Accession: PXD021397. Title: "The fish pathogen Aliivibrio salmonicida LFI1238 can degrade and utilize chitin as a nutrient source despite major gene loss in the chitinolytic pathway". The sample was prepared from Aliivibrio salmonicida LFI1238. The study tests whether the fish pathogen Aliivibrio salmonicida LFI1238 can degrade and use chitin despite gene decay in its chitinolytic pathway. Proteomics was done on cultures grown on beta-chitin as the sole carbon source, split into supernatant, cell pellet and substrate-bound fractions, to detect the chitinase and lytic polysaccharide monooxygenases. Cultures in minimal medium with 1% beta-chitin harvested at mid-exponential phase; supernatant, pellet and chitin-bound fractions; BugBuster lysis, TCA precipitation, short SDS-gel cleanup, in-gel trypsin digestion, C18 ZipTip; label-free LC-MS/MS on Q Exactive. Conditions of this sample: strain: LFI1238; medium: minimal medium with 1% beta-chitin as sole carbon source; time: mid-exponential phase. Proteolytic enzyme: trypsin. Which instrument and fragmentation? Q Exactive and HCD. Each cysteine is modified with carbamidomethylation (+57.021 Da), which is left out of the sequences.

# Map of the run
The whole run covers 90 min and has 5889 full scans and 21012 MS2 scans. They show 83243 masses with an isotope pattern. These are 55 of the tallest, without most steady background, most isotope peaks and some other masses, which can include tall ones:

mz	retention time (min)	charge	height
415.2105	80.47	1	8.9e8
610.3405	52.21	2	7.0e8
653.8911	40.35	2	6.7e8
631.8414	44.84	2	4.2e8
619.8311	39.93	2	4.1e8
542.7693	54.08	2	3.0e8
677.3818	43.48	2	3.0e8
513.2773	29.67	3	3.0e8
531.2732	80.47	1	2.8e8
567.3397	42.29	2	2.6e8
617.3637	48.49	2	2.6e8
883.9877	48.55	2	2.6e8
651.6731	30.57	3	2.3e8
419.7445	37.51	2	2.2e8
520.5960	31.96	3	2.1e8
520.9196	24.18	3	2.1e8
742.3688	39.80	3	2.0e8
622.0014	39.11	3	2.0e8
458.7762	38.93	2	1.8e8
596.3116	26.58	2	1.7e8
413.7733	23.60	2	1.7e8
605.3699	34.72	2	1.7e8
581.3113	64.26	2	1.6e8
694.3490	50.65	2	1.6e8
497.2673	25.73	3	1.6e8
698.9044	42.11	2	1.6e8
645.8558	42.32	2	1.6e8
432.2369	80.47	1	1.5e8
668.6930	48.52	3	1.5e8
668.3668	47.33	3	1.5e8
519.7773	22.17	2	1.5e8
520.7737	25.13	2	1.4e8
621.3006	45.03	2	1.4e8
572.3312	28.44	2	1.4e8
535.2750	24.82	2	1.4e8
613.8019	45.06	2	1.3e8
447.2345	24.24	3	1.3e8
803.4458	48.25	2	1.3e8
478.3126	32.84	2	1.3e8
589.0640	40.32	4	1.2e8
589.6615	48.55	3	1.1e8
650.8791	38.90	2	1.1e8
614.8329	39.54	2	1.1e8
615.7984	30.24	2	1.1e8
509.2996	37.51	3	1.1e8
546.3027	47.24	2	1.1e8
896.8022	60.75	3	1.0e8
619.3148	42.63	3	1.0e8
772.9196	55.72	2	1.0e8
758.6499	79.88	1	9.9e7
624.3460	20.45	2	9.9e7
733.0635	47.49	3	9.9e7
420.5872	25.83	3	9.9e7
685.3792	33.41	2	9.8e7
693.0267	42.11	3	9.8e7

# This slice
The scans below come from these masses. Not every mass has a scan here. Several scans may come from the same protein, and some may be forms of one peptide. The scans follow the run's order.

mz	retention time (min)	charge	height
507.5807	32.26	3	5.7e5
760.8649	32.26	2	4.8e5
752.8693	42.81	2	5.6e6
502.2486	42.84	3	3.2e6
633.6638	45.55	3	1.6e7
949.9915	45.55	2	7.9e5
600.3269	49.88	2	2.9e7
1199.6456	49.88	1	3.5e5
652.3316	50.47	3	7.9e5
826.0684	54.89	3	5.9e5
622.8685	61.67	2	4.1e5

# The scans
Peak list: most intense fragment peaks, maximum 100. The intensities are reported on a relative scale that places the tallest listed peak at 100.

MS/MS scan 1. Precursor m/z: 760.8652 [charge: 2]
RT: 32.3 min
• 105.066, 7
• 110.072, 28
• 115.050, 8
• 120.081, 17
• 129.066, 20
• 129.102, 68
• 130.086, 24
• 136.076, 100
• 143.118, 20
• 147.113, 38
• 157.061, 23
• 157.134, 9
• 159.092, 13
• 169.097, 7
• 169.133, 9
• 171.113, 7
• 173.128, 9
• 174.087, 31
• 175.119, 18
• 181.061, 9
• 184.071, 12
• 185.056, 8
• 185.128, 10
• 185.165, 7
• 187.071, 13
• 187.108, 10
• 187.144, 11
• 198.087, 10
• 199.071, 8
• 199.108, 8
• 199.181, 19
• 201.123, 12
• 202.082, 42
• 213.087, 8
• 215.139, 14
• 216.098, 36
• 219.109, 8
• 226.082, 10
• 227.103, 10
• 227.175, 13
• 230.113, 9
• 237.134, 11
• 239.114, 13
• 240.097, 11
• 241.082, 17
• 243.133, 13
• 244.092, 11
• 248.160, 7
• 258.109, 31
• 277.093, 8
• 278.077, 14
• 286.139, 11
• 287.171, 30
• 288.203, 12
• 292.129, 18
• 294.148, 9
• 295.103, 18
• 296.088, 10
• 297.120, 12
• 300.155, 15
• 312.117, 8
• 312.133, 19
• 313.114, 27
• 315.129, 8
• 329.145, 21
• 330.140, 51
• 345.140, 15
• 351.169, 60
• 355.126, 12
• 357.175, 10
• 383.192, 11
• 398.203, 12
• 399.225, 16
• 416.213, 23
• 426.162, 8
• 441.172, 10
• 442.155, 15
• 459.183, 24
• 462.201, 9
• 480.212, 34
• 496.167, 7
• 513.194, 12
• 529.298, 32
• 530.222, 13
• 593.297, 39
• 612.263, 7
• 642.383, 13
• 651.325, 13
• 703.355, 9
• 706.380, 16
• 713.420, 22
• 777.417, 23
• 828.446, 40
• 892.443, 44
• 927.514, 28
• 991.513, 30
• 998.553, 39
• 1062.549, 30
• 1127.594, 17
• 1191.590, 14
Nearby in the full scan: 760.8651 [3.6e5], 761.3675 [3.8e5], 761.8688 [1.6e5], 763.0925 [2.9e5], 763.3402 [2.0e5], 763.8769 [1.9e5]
Top candidate: NSQEAVDAILEGM[+15.9949]K [confident, 99%]
Protein: Glutamate--tRNA ligase (gltX, B6EJQ3)
Peak annotations: [(129.10, "y1-H2O"), (130.09, "y1-NH3"), (147.11, "y1"), (174.09, "a2"), (184.07, "b2-H2O"), (185.06, "b2-NH3"), (202.08, "b2"), (286.14, "AVD internal"), (287.17, "y3-CH4SO"), (294.15, "y2"), (300.16, "EAV internal"), (312.13, "b3-H2O"), (313.11, "b3-NH3"), (329.15, "QEA internal"), (330.14, "b3"), (345.14, "SQE internal"), (351.17, "y3"), (357.18, "AVDA internal"), (399.23, "VDAI internal"), (416.21, "y4-CH4SO"), (441.17, "b4-H2O"), (442.16, "b4-NH3"), (459.18, "b4"), (462.20, "y4-H2O"), (480.21, "y4"), (513.19, "b5-NH3"), (529.30, "y5-CH4SO"), (530.22, "b5"), (593.30, "y5"), (612.26, "b6-NH3"), (642.38, "y6-CH4SO"), (651.33, "y12-H2O 2+"), (706.38, "y6"), (713.42, "y7-CH4SO"), (777.42, "y7"), (828.45, "y8-CH4SO"), (892.44, "y8"), (927.51, "y9-CH4SO"), (991.51, "y9"), (998.55, "y10-CH4SO"), (1062.55, "y10"), (1127.59, "y11-CH4SO"), (1191.59, "y11")]

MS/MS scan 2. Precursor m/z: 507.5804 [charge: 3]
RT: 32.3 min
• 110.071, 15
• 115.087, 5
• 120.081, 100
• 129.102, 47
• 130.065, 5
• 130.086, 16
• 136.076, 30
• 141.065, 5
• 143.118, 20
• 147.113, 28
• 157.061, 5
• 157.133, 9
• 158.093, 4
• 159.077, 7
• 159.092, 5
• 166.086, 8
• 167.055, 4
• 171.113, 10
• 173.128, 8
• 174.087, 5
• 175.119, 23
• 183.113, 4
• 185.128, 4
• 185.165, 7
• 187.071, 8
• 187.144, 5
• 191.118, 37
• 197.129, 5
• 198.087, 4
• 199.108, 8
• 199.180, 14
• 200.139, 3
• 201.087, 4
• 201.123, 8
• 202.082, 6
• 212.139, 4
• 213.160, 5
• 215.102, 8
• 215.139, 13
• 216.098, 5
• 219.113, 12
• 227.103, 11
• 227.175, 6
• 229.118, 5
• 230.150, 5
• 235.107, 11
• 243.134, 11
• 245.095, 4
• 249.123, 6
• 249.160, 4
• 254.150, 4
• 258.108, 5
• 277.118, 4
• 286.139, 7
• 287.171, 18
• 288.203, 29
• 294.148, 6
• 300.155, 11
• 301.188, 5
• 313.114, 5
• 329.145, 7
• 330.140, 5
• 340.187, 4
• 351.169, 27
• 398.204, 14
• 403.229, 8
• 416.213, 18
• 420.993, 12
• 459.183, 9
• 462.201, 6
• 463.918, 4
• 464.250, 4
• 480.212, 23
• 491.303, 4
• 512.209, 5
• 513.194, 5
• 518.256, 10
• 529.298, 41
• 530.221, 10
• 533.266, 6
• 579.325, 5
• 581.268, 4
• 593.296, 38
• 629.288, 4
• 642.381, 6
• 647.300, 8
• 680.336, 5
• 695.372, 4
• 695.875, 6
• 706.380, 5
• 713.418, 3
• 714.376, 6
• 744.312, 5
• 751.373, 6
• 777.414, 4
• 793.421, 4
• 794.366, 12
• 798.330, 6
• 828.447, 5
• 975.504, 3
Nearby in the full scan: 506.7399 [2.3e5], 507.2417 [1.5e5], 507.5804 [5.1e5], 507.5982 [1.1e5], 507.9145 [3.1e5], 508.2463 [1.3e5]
Same neutral mass as scan 1, in a different charge state and at about the same time. The peaks in common include that scan's b5, y1, y2, y3, y4, y5, y6 and y7.
Top candidate: NSQEAVDAILEGM[+15.9949]K [confident, 99%]
Protein: Glutamate--tRNA ligase (gltX, B6EJQ3)
Peak annotations: [(129.10, "y1-H2O"), (130.09, "y1-NH3"), (147.11, "y1"), (174.09, "a2"), (202.08, "b2"), (230.15, "y2-CH4SO"), (277.12, "y2-NH3"), (286.14, "AVD internal"), (287.17, "y3-CH4SO"), (294.15, "y2"), (300.16, "EAV internal"), (313.11, "b3-NH3"), (329.15, "QEA internal"), (330.14, "b3"), (351.17, "y3"), (416.21, "y4-CH4SO"), (459.18, "b4"), (462.20, "y4-H2O"), (480.21, "y4"), (512.21, "b5-H2O"), (513.19, "b5-NH3"), (529.30, "y5-CH4SO"), (530.22, "b5"), (593.30, "y5"), (629.29, "b6"), (642.38, "y6-CH4SO"), (706.38, "y6"), (713.42, "y7-CH4SO"), (744.31, "b7"), (777.41, "y7"), (798.33, "b8-NH3"), (828.45, "y8-CH4SO")]

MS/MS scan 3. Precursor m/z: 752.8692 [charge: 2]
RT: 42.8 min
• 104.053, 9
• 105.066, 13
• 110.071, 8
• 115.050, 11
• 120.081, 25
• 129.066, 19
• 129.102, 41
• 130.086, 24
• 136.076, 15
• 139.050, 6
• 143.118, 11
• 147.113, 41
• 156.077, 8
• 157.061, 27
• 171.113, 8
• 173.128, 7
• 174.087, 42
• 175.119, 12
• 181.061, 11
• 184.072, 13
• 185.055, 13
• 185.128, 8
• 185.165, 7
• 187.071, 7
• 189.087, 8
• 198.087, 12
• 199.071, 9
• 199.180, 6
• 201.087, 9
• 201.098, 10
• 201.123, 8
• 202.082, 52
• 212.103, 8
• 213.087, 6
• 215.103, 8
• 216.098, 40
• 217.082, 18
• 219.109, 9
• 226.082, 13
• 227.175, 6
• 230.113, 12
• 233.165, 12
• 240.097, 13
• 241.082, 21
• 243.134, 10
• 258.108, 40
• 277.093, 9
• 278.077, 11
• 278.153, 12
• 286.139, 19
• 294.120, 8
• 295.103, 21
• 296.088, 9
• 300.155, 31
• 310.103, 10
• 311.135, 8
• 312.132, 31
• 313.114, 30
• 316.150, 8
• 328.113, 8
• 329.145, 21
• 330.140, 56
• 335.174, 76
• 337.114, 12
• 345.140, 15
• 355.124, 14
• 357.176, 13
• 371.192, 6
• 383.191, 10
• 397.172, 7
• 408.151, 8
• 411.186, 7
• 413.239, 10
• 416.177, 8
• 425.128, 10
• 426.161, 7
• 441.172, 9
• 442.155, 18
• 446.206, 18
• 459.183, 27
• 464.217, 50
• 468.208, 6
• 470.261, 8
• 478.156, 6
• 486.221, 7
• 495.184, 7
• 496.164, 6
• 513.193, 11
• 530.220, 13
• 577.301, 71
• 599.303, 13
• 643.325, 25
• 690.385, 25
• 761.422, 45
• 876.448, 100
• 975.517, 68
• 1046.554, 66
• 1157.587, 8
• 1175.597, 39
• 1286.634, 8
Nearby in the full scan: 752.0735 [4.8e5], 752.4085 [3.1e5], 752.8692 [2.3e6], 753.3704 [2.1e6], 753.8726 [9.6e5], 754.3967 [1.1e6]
Against scan 1, this peptide measures about 15.99 Da lighter. Recurring here: scan 1's b2, b3, b4, b5 and y1. Moved by the same mass: scan 1's y2 to 278.15, y3 to 335.17, y4 to 464.22, y5 to 577.30, y6 to 690.39.
Top candidate: NSQEAVDAILEGMK [confident, 99%]
Protein: Glutamate--tRNA ligase (gltX, B6EJQ3)
Peak annotations: [(104.05, "imm M"), (129.10, "y1-H2O"), (130.09, "y1-NH3"), (143.12, "AV-CO internal"), (147.11, "y1"), (171.11, "AV internal"), (174.09, "a2"), (184.07, "b2-H2O"), (185.06, "b2-NH3"), (185.13, "AI internal"), (187.07, "DA internal"), (198.09, "SQ-H2O internal"), (199.18, "IL-CO internal"), (201.09, "EA internal"), (202.08, "b2"), (215.10, "VD internal"), (216.10, "SQ internal"), (227.18, "IL internal"), (230.11, "QE-CO internal"), (240.10, "QE-H2O internal"), (243.13, "LE internal"), (258.11, "QE internal"), (278.15, "y2"), (286.14, "AVD internal"), (300.16, "EAV internal"), (311.14, "QEA-H2O internal"), (312.13, "b3-H2O"), (313.11, "b3-NH3"), (329.15, "QEA internal"), (330.14, "b3"), (335.17, "y3"), (345.14, "SQE internal"), (357.18, "AVDA internal"), (413.24, "DAIL internal"), (416.18, "SQEA internal"), (441.17, "b4-H2O"), (442.16, "b4-NH3"), (446.21, "y4-H2O"), (459.18, "b4"), (464.22, "y4"), (513.19, "b5-NH3"), (530.22, "b5"), (577.30, "y5"), (643.33, "y12-H2O 2+"), (690.39, "y6"), (761.42, "y7"), (876.45, "y8"), (975.52, "y9"), (1046.55, "y10"), (1157.59, "y11-H2O"), (1175.60, "y11"), (1286.63, "y12-NH3")]

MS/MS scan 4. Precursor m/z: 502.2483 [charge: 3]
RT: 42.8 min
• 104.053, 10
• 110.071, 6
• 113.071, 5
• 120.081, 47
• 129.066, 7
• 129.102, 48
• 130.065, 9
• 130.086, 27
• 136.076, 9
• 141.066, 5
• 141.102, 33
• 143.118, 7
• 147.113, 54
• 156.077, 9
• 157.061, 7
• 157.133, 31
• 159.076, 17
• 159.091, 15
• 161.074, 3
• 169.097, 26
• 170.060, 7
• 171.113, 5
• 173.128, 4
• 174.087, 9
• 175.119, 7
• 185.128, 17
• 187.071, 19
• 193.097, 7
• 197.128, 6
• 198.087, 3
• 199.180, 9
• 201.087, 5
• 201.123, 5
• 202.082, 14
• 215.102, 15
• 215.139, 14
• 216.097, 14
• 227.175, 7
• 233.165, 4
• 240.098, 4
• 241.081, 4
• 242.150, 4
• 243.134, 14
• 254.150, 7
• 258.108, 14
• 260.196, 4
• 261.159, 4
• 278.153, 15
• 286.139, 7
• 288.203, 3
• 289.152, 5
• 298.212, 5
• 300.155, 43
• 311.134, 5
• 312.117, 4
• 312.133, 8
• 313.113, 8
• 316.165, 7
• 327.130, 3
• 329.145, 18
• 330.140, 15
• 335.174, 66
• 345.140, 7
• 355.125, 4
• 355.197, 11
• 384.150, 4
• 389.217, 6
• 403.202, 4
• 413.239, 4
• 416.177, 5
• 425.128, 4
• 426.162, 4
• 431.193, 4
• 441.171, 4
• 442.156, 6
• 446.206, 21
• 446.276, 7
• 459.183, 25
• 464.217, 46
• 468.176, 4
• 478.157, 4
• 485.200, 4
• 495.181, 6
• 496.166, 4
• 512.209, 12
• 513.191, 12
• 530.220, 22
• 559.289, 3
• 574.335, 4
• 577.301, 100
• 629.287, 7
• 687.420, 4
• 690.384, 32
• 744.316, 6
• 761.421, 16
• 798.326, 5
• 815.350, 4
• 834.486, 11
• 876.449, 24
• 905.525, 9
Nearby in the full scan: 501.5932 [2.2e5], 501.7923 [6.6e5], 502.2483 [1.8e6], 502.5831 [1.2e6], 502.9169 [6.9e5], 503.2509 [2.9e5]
Same neutral mass as scan 3, at another charge and at about the same time. Recurring here: scan 3's y1, y2, y3, y4, y5, y6, y7 and y8.
Top candidate: NSQEAVDAILEGMK [confident, 99%]
Protein: Glutamate--tRNA ligase (gltX, B6EJQ3)
Peak annotations: [(104.05, "imm M"), (129.10, "y1-H2O"), (130.09, "y1-NH3"), (143.12, "AV-CO internal"), (147.11, "y1"), (157.13, "AI-CO internal"), (159.08, "DA-CO internal"), (171.11, "AV internal"), (174.09, "a2"), (185.13, "AI internal"), (187.07, "DA internal"), (198.09, "SQ-H2O internal"), (199.18, "IL-CO internal"), (201.09, "EA internal"), (202.08, "b2"), (215.10, "VD internal"), (215.14, "LE-CO internal"), (216.10, "SQ internal"), (227.18, "IL internal"), (240.10, "QE-H2O internal"), (243.13, "LE internal"), (258.11, "QE internal"), (278.15, "y2"), (286.14, "AVD internal"), (289.15, "y5 2+"), (298.21, "AIL internal"), (300.16, "EAV internal"), (311.13, "QEA-H2O internal"), (312.13, "b3-H2O"), (313.11, "b3-NH3"), (327.13, "SQE-H2O internal"), (329.15, "QEA internal"), (330.14, "b3"), (335.17, "y3"), (345.14, "SQE internal"), (413.24, "DAIL internal"), (416.18, "SQEA internal"), (431.19, "LEGM internal"), (441.17, "b4-H2O"), (442.16, "b4-NH3"), (446.21, "y4-H2O"), (459.18, "b4"), (464.22, "y4"), (512.21, "b5-H2O"), (513.19, "b5-NH3"), (530.22, "b5"), (559.29, "y5-H2O"), (577.30, "y5"), (629.29, "b6"), (690.38, "y6"), (744.32, "b7"), (761.42, "y7"), (798.33, "b8-NH3"), (815.35, "b8"), (876.45, "y8")]

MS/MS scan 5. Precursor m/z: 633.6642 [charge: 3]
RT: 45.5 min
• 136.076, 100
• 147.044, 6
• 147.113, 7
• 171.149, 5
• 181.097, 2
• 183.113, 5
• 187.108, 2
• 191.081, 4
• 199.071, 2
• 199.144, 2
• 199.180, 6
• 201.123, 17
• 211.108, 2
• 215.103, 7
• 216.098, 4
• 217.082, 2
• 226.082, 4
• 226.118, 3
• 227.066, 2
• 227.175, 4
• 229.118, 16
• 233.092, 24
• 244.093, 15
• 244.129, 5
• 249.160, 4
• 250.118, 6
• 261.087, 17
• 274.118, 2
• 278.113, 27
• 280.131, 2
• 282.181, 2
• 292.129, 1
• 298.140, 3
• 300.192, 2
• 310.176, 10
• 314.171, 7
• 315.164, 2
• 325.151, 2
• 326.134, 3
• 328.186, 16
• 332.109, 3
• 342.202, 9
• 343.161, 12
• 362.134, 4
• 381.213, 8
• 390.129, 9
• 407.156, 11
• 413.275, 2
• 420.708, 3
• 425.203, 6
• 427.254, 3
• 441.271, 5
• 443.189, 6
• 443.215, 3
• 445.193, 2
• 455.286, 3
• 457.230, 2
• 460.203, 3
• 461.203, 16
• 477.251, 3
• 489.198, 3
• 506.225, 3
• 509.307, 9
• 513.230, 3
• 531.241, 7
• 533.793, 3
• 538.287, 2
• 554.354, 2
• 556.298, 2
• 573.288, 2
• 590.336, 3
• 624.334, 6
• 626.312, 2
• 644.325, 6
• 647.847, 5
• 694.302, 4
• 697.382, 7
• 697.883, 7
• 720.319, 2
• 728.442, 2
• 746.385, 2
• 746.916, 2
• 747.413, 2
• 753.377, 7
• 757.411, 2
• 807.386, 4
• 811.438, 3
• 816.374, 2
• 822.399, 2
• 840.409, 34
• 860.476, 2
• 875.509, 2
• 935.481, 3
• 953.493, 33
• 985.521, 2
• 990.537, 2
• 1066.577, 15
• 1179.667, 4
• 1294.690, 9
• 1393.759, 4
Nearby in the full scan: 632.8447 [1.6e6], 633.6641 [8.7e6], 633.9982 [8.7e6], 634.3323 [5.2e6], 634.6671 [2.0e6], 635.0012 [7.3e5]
Top candidate: YNEVVDLLLSEDKAYK [confident, 99%]
Protein: Glutamate--tRNA ligase (gltX, B6EJQ3)
Peak annotations: [(136.08, "imm Y"), (147.11, "y1"), (171.15, "VV-CO internal"), (183.11, "LS-H2O internal"), (187.11, "VD-CO internal"), (199.07, "SE-H2O internal"), (199.14, "VV internal"), (199.18, "LL-CO internal"), (201.12, "LS internal"), (211.11, "EV-H2O internal"), (215.10, "VD internal"), (216.10, "NE-CO internal"), (217.08, "SE internal"), (226.08, "NE-H2O internal"), (227.18, "LL internal"), (229.12, "EV internal"), (244.09, "NE internal"), (244.13, "DK internal"), (250.12, "a2"), (261.09, "b2-NH3"), (278.11, "b2"), (310.18, "y2"), (314.17, "VVD internal"), (315.16, "DKA internal"), (325.15, "NEV-H2O internal"), (328.19, "EVV internal"), (332.11, "SED internal"), (342.20, "DLL internal"), (343.16, "NEV internal"), (381.21, "y3"), (390.13, "b3-NH3"), (407.16, "b3"), (420.71, "y7 2+"), (427.25, "VVDL internal"), (441.27, "VDLL internal"), (443.22, "EVVD internal"), (445.19, "LSED internal"), (455.29, "DLLL internal"), (460.20, "SEDK internal"), (477.25, "y8 2+"), (489.20, "b4-NH3"), (506.23, "b4"), (509.31, "y4"), (533.79, "y9 2+"), (590.34, "y10 2+"), (624.33, "y5"), (647.85, "y11 2+"), (697.38, "y12 2+"), (697.88, "y12 2+ M+1"), (720.32, "b6"), (746.92, "y13 2+"), (747.41, "y13 2+ M+1"), (753.38, "y6"), (811.44, "y14 2+"), (816.37, "b7-NH3"), (822.40, "y7-H2O"), (840.41, "y7"), (935.48, "y8-H2O"), (953.49, "y8"), (1066.58, "y9"), (1179.67, "y10"), (1294.69, "y11"), (1393.76, "y12")]

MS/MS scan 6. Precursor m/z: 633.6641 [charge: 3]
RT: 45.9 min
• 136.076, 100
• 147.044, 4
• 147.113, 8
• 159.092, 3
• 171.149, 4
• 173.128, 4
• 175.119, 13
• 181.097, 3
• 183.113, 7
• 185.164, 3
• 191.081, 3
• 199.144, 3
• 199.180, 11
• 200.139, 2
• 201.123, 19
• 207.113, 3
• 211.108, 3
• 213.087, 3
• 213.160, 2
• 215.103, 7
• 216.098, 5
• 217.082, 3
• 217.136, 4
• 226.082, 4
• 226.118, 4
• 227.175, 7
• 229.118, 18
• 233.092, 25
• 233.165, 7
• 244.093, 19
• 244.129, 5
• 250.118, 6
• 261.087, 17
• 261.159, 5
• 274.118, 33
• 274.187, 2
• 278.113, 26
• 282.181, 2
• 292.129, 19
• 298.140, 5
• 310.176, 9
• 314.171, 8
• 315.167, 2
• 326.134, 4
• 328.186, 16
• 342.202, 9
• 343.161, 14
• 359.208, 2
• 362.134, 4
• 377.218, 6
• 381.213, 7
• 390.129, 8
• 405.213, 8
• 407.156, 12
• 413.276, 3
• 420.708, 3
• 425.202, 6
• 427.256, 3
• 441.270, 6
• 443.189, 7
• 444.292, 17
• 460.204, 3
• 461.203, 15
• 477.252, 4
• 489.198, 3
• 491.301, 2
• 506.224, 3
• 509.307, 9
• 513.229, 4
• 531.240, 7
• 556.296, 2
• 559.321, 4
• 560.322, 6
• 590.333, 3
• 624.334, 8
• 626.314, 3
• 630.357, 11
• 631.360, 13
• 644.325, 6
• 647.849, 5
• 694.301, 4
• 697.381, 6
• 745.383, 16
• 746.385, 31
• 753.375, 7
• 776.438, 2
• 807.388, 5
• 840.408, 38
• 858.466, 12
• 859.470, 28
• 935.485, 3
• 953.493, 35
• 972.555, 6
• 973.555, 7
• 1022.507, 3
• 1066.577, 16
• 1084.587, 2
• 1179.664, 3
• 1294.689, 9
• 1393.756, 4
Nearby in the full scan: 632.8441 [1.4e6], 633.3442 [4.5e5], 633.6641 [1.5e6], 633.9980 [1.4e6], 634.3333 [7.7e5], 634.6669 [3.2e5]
Same precursor as scan 5 and at about the same time. The peaks in common include that scan's y8 2+, y9, y10, y10 2+, y11, y11 2+, y12 and y12 2+.
Top candidate: YNEVVDLLLSEDKAYK [confident, 99%]
Protein: Glutamate--tRNA ligase (gltX, B6EJQ3)
Peak annotations: [(136.08, "imm Y"), (147.11, "y1"), (171.15, "VV-CO internal"), (173.13, "LS-CO internal"), (183.11, "LS-H2O internal"), (199.14, "VV internal"), (199.18, "LL-CO internal"), (200.14, "KA internal"), (201.12, "LS internal"), (211.11, "EV-H2O internal"), (215.10, "VD internal"), (216.10, "NE-CO internal"), (217.08, "SE internal"), (226.08, "NE-H2O internal"), (227.18, "LL internal"), (229.12, "EV internal"), (244.09, "NE internal"), (244.13, "DK internal"), (250.12, "a2"), (261.09, "b2-NH3"), (278.11, "b2"), (310.18, "y2"), (314.17, "VVD internal"), (315.17, "DKA internal"), (328.19, "EVV internal"), (342.20, "DLL internal"), (343.16, "NEV internal"), (381.21, "y3"), (390.13, "b3-NH3"), (407.16, "b3"), (420.71, "y7 2+"), (427.26, "VVDL internal"), (441.27, "VDLL internal"), (460.20, "SEDK internal"), (477.25, "y8 2+"), (489.20, "b4-NH3"), (506.22, "b4"), (509.31, "y4"), (590.33, "y10 2+"), (624.33, "y5"), (647.85, "y11 2+"), (697.38, "y12 2+"), (753.38, "y6"), (840.41, "y7"), (935.49, "y8-H2O"), (953.49, "y8"), (1066.58, "y9"), (1179.66, "y10"), (1294.69, "y11"), (1393.76, "y12")]

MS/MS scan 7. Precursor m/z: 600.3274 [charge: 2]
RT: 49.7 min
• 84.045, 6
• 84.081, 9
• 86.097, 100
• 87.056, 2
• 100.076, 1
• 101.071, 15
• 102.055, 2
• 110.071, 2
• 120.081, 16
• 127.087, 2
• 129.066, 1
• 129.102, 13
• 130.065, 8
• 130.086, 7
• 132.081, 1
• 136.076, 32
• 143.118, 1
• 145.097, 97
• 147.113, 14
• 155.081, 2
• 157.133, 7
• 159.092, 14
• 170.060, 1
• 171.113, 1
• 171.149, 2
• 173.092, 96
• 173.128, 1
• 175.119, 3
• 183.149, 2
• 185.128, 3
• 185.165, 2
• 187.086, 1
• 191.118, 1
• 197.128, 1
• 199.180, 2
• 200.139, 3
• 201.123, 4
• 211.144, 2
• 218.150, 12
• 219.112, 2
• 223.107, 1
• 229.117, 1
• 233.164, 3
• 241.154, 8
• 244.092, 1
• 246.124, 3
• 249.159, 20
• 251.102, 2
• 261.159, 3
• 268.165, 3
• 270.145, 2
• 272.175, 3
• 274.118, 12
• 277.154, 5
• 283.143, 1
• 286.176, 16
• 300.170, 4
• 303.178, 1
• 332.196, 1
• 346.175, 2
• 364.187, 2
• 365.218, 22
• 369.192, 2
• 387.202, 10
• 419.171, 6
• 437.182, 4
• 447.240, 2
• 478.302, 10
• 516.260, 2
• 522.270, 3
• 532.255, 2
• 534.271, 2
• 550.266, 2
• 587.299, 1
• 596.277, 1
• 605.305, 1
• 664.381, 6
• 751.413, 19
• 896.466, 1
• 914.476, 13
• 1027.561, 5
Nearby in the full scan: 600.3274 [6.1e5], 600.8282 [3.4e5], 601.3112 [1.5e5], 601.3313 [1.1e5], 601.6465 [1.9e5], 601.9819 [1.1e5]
Top candidate: TALYSWLFAK [confident, 99%]
Protein: Glutamate--tRNA ligase (gltX, B6EJQ3)
Peak annotations: [(84.08, "imm K-NH3"), (86.10, "imm L/I"), (120.08, "imm F"), (129.10, "y1-H2O"), (130.09, "y1-NH3"), (136.08, "imm Y"), (145.10, "a2"), (147.11, "y1"), (155.08, "b2-H2O"), (157.13, "AL-CO internal"), (159.09, "imm W"), (173.09, "b2"), (185.13, "AL internal"), (191.12, "FA-CO internal"), (200.14, "y2-H2O"), (201.12, "y2-NH3"), (218.15, "y2"), (219.11, "FA internal"), (223.11, "YS-CO internal"), (233.16, "LF-CO internal"), (246.12, "SW-CO internal"), (249.16, "LY-CO internal"), (251.10, "YS internal"), (261.16, "LF internal"), (268.17, "b3-H2O"), (272.18, "WL-CO internal"), (274.12, "SW internal"), (277.15, "LY internal"), (286.18, "b3"), (300.17, "WL internal"), (332.20, "LFA internal"), (346.18, "LYS-H2O internal"), (364.19, "LYS internal"), (365.22, "y3"), (369.19, "SWL-H2O internal"), (387.20, "SWL internal"), (419.17, "YSW-H2O internal"), (437.18, "YSW internal"), (447.24, "WLF internal"), (478.30, "y4"), (534.27, "SWLF internal"), (550.27, "LYSW internal"), (664.38, "y5"), (751.41, "y6"), (896.47, "y7-H2O"), (914.48, "y7"), (1027.56, "y8")]

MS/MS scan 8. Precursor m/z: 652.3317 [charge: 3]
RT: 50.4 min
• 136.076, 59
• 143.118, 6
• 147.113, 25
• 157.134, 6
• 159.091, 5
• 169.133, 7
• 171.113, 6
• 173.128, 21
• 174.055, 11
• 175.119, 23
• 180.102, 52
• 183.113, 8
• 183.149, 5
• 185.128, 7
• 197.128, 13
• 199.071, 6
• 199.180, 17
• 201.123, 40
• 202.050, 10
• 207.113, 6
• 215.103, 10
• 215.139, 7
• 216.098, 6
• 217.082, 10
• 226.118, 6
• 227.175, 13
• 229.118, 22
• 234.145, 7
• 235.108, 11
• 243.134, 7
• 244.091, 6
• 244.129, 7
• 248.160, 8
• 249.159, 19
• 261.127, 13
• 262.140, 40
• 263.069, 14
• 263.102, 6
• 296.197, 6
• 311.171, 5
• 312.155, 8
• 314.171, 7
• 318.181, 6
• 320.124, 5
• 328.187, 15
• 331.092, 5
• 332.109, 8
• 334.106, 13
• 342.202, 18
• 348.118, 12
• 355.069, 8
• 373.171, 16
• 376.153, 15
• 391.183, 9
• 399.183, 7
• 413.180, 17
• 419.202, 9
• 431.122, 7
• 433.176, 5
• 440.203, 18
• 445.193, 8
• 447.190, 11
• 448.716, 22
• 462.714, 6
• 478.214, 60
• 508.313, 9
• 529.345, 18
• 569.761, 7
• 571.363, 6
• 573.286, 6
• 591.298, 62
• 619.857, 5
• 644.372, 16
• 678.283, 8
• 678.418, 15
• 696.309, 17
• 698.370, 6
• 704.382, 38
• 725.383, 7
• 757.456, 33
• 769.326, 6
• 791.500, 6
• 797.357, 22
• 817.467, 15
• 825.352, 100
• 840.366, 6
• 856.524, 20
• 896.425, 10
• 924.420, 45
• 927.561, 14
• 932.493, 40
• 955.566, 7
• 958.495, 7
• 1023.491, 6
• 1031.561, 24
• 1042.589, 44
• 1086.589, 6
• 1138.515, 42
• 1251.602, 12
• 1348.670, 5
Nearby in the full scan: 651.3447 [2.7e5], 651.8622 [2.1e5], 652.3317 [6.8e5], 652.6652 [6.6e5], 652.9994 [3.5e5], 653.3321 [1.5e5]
Top candidate: FDRYNEVVDLLLSEDK [confident, 99%]
Protein: Glutamate--tRNA ligase (gltX, B6EJQ3)
Peak annotations: [(136.08, "imm Y"), (147.11, "y1"), (173.13, "LS-CO internal"), (183.11, "LS-H2O internal"), (199.07, "SE-H2O internal"), (199.18, "LL-CO internal"), (201.12, "LS internal"), (215.10, "VD internal"), (216.10, "NE-CO internal"), (217.08, "SE internal"), (227.18, "LL internal"), (229.12, "EV internal"), (235.11, "a2"), (244.09, "NE internal"), (244.13, "y2-H2O"), (262.14, "y2"), (263.10, "b2"), (314.17, "VVD internal"), (328.19, "EVV internal"), (332.11, "SED internal"), (342.20, "DLL internal"), (373.17, "y3-H2O"), (391.18, "y3"), (413.18, "b6 2+"), (419.20, "b3"), (445.19, "LSED internal"), (462.71, "b7 2+"), (478.21, "y4"), (569.76, "b9 2+"), (573.29, "y5-H2O"), (591.30, "y5"), (696.31, "b5"), (704.38, "y6"), (797.36, "a6"), (817.47, "y7"), (825.35, "b6"), (896.43, "b15-NH3 2+"), (924.42, "b7"), (932.49, "y8"), (1023.49, "b8"), (1031.56, "y9"), (1138.52, "b9"), (1251.60, "b10")]

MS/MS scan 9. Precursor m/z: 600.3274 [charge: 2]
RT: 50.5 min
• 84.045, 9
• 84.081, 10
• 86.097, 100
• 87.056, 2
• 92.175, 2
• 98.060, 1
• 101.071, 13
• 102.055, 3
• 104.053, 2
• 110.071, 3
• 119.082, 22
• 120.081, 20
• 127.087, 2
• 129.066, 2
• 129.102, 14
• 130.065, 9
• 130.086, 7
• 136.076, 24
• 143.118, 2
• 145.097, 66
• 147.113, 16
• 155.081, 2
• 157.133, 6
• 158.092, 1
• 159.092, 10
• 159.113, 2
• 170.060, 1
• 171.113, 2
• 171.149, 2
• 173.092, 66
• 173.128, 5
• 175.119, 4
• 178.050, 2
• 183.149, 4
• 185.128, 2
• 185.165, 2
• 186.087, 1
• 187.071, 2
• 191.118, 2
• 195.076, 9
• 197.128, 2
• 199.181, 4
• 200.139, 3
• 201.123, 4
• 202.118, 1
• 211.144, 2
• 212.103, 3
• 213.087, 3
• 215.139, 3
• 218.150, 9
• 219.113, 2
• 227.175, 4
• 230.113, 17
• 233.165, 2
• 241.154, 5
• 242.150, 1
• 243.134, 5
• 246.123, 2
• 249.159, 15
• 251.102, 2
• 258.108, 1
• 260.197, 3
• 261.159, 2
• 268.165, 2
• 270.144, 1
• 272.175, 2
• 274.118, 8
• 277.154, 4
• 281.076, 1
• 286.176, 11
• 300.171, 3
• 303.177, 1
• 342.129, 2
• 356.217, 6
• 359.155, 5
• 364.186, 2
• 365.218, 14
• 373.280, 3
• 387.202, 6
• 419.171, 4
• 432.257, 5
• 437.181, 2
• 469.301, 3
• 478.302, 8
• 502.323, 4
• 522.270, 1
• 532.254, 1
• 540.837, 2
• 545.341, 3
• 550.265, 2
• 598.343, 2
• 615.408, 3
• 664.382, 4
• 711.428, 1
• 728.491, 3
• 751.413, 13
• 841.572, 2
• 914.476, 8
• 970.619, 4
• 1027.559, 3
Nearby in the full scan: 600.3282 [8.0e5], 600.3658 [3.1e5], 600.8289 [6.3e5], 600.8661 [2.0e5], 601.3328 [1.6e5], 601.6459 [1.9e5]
The same precursor as scan 7. Shared peaks include that scan's y1, y2, y3, y4, y5, y6, y7 and y8.
Top candidate: TALYSWLFAK [confident, 99%]
Protein: Glutamate--tRNA ligase (gltX, B6EJQ3)
Peak annotations: [(84.08, "imm K-NH3"), (86.10, "imm L/I"), (120.08, "imm F"), (129.10, "y1-H2O"), (130.09, "y1-NH3"), (136.08, "imm Y"), (145.10, "a2"), (147.11, "y1"), (155.08, "b2-H2O"), (157.13, "AL-CO internal"), (159.09, "imm W"), (173.09, "b2"), (185.13, "AL internal"), (191.12, "FA-CO internal"), (200.14, "y2-H2O"), (201.12, "y2-NH3"), (218.15, "y2"), (219.11, "FA internal"), (233.17, "LF-CO internal"), (246.12, "SW-CO internal"), (249.16, "LY-CO internal"), (251.10, "YS internal"), (261.16, "LF internal"), (268.17, "b3-H2O"), (272.18, "WL-CO internal"), (274.12, "SW internal"), (277.15, "LY internal"), (286.18, "b3"), (300.17, "WL internal"), (364.19, "LYS internal"), (365.22, "y3"), (387.20, "SWL internal"), (419.17, "YSW-H2O internal"), (437.18, "YSW internal"), (478.30, "y4"), (550.27, "LYSW internal"), (664.38, "y5"), (751.41, "y6"), (914.48, "y7"), (1027.56, "y8")]

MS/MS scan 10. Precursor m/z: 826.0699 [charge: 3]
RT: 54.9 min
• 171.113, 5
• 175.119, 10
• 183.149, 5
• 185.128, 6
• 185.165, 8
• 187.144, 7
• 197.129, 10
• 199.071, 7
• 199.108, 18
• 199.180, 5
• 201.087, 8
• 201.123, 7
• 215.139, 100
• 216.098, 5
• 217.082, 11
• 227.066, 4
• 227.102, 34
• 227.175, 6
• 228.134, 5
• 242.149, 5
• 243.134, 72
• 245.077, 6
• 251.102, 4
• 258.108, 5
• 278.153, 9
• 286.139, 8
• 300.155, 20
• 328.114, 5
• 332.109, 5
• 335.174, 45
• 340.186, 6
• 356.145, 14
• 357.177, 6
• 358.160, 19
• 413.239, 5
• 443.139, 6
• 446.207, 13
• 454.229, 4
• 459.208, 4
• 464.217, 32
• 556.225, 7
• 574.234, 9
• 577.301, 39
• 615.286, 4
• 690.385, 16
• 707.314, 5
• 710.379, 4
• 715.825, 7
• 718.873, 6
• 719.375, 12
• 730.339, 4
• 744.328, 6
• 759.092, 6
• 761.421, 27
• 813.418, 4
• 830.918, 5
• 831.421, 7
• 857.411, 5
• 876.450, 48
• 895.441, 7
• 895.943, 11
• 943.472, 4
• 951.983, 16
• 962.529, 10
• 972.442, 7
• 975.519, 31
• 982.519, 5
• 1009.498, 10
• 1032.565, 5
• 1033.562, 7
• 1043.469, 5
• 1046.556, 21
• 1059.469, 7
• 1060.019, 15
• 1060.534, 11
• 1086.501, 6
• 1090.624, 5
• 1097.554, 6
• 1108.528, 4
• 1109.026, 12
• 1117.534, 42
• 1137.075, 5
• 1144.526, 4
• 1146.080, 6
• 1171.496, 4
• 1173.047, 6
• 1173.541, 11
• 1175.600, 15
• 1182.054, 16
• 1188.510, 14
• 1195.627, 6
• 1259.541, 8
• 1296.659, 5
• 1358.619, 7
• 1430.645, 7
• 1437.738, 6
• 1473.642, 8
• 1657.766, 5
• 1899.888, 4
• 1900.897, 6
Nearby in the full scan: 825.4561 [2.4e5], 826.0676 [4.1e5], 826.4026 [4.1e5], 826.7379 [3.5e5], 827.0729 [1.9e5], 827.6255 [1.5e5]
Against scan 3, this peptide measures about 971.46 Da heavier. Shared peaks include scan 3's y4, y5, y6, y7, y8, y9, y10 and y11. Moved by the same mass: that scan's b2 to 1173.54 (b10 here), b4 to 1430.65 (b12 here).
Top candidate: IEDTDLERNSQEAVDAILEGMK [confident, 99%]
Protein: Glutamate--tRNA ligase (gltX, B6EJQ3)
Peak annotations: [(171.11, "AV internal"), (185.13, "AI internal"), (199.07, "DT-H2O internal"), (199.18, "IL-CO internal"), (201.09, "EA internal"), (215.14, "a2"), (216.10, "SQ internal"), (217.08, "DT internal"), (227.07, "ED-H2O internal"), (227.18, "IL internal"), (243.13, "b2"), (245.08, "ED internal"), (258.11, "QE internal"), (278.15, "y2"), (286.14, "AVD internal"), (300.16, "EAV internal"), (332.11, "DTD internal"), (335.17, "y3"), (357.18, "AVDA internal"), (358.16, "b3"), (413.24, "DAIL internal"), (446.21, "y4-H2O"), (459.21, "b4"), (464.22, "y4"), (556.23, "b5-H2O"), (574.23, "b5"), (577.30, "y5"), (690.39, "y6"), (707.31, "b12-NH3 2+"), (715.83, "b12 2+"), (761.42, "y7"), (830.92, "y15 2+"), (831.42, "y15 2+ M+1"), (876.45, "y8"), (895.44, "y16 2+"), (895.94, "y16 2+ M+1"), (943.47, "y17-NH3 2+"), (951.98, "y17 2+"), (975.52, "y9"), (1009.50, "y18 2+"), (1046.56, "y10"), (1060.02, "y19 2+"), (1086.50, "b9"), (1108.53, "y20-H2O 2+"), (1109.03, "y20-NH3 2+"), (1117.53, "y20 2+"), (1173.05, "y21-H2O 2+"), (1173.54, "b10"), (1175.60, "y11"), (1182.05, "y21 2+"), (1430.65, "b12"), (1899.89, "b17"), (1900.90, "b17 M+1")]

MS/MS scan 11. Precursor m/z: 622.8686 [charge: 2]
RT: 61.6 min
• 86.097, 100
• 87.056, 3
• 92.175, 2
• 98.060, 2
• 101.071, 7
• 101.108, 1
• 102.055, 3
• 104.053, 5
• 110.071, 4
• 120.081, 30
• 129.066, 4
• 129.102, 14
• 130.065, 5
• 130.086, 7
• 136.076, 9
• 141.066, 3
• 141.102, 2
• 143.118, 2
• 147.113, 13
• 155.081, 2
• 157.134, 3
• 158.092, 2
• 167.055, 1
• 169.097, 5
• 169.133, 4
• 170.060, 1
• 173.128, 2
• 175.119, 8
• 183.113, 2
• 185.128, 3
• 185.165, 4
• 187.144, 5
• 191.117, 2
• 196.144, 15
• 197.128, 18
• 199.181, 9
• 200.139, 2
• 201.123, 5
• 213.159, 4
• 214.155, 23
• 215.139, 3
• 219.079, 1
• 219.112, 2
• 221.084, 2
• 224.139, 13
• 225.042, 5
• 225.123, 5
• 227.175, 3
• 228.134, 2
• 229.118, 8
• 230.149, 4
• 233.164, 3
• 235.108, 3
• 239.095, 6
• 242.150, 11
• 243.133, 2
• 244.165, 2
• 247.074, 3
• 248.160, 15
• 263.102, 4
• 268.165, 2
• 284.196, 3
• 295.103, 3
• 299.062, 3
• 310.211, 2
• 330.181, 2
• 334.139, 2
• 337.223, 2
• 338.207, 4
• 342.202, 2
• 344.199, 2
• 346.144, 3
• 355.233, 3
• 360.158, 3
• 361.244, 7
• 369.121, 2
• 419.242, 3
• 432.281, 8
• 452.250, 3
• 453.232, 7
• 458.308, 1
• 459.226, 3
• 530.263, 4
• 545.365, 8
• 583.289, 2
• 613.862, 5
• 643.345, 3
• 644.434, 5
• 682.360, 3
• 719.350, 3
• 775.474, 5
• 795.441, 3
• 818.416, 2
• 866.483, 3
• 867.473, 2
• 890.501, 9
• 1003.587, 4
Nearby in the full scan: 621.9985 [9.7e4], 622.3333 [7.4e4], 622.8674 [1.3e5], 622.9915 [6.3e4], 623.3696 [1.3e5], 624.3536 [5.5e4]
Top candidate: QLIDMVLALTK [confident, 99%]
Protein: Flagellar assembly protein FliH (fliH, B6EJD6)
Peak annotations: [(86.10, "imm L/I"), (101.07, "a1"), (101.11, "imm K"), (104.05, "imm M"), (129.10, "y1-H2O"), (130.09, "y1-NH3"), (147.11, "y1"), (157.13, "LA-CO internal"), (185.13, "LA internal"), (185.17, "VL-CO internal"), (187.14, "LT-CO internal"), (197.13, "LT-H2O internal"), (201.12, "ID-CO internal"), (213.16, "VL internal"), (214.16, "a2"), (215.14, "LT internal"), (219.08, "DM-CO internal"), (224.14, "b2-H2O"), (225.12, "b2-NH3"), (229.12, "ID internal"), (230.15, "y2-H2O"), (242.15, "b2"), (247.07, "DM internal"), (248.16, "y2"), (284.20, "VLA internal"), (337.22, "b3-H2O"), (338.21, "b3-NH3"), (344.20, "MVL internal"), (346.14, "DMV internal"), (355.23, "b3"), (360.16, "IDM internal"), (361.24, "y3"), (432.28, "y4"), (452.25, "b4-H2O"), (453.23, "b4-NH3"), (459.23, "IDMV internal"), (545.37, "y5"), (583.29, "b5-H2O"), (613.86, "precursor-H2O 2+"), (644.43, "y6"), (682.36, "b6-H2O"), (775.47, "y7"), (795.44, "b7-H2O"), (866.48, "b8-H2O"), (890.50, "y8"), (1003.59, "y9")]
Likely also present: LIDFALNNFVNADLMR, 3+, precursor 622.66. Ions: y1 175.12, b2 227.18, b3 342.20, y3 419.24, y6 719.35, y7 818.42

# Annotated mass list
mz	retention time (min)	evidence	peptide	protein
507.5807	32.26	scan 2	NSQEAVDAILEGM[+15.9949]K	gltX
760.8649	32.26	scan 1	NSQEAVDAILEGM[+15.9949]K	gltX
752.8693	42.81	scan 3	NSQEAVDAILEGMK	gltX
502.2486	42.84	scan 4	NSQEAVDAILEGMK	gltX
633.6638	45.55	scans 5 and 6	YNEVVDLLLSEDKAYK	gltX
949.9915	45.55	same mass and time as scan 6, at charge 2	YNEVVDLLLSEDKAYK	gltX
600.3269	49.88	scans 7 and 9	TALYSWLFAK	gltX
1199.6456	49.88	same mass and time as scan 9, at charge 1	TALYSWLFAK	gltX
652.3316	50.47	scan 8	FDRYNEVVDLLLSEDK	gltX
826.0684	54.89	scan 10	IEDTDLERNSQEAVDAILEGMK	gltX
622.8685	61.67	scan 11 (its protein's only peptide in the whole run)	QLIDMVLALTK	fliH (rests on one peptide)

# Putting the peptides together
- Scans 1, 2, 3, 4, 5, 6, 7, 8, 9 and 10: 5 peptides of Glutamate--tRNA ligase (gltX, B6EJQ3). These scans cover residues 22-31, 41-62 and 79-97 of its 474 residues.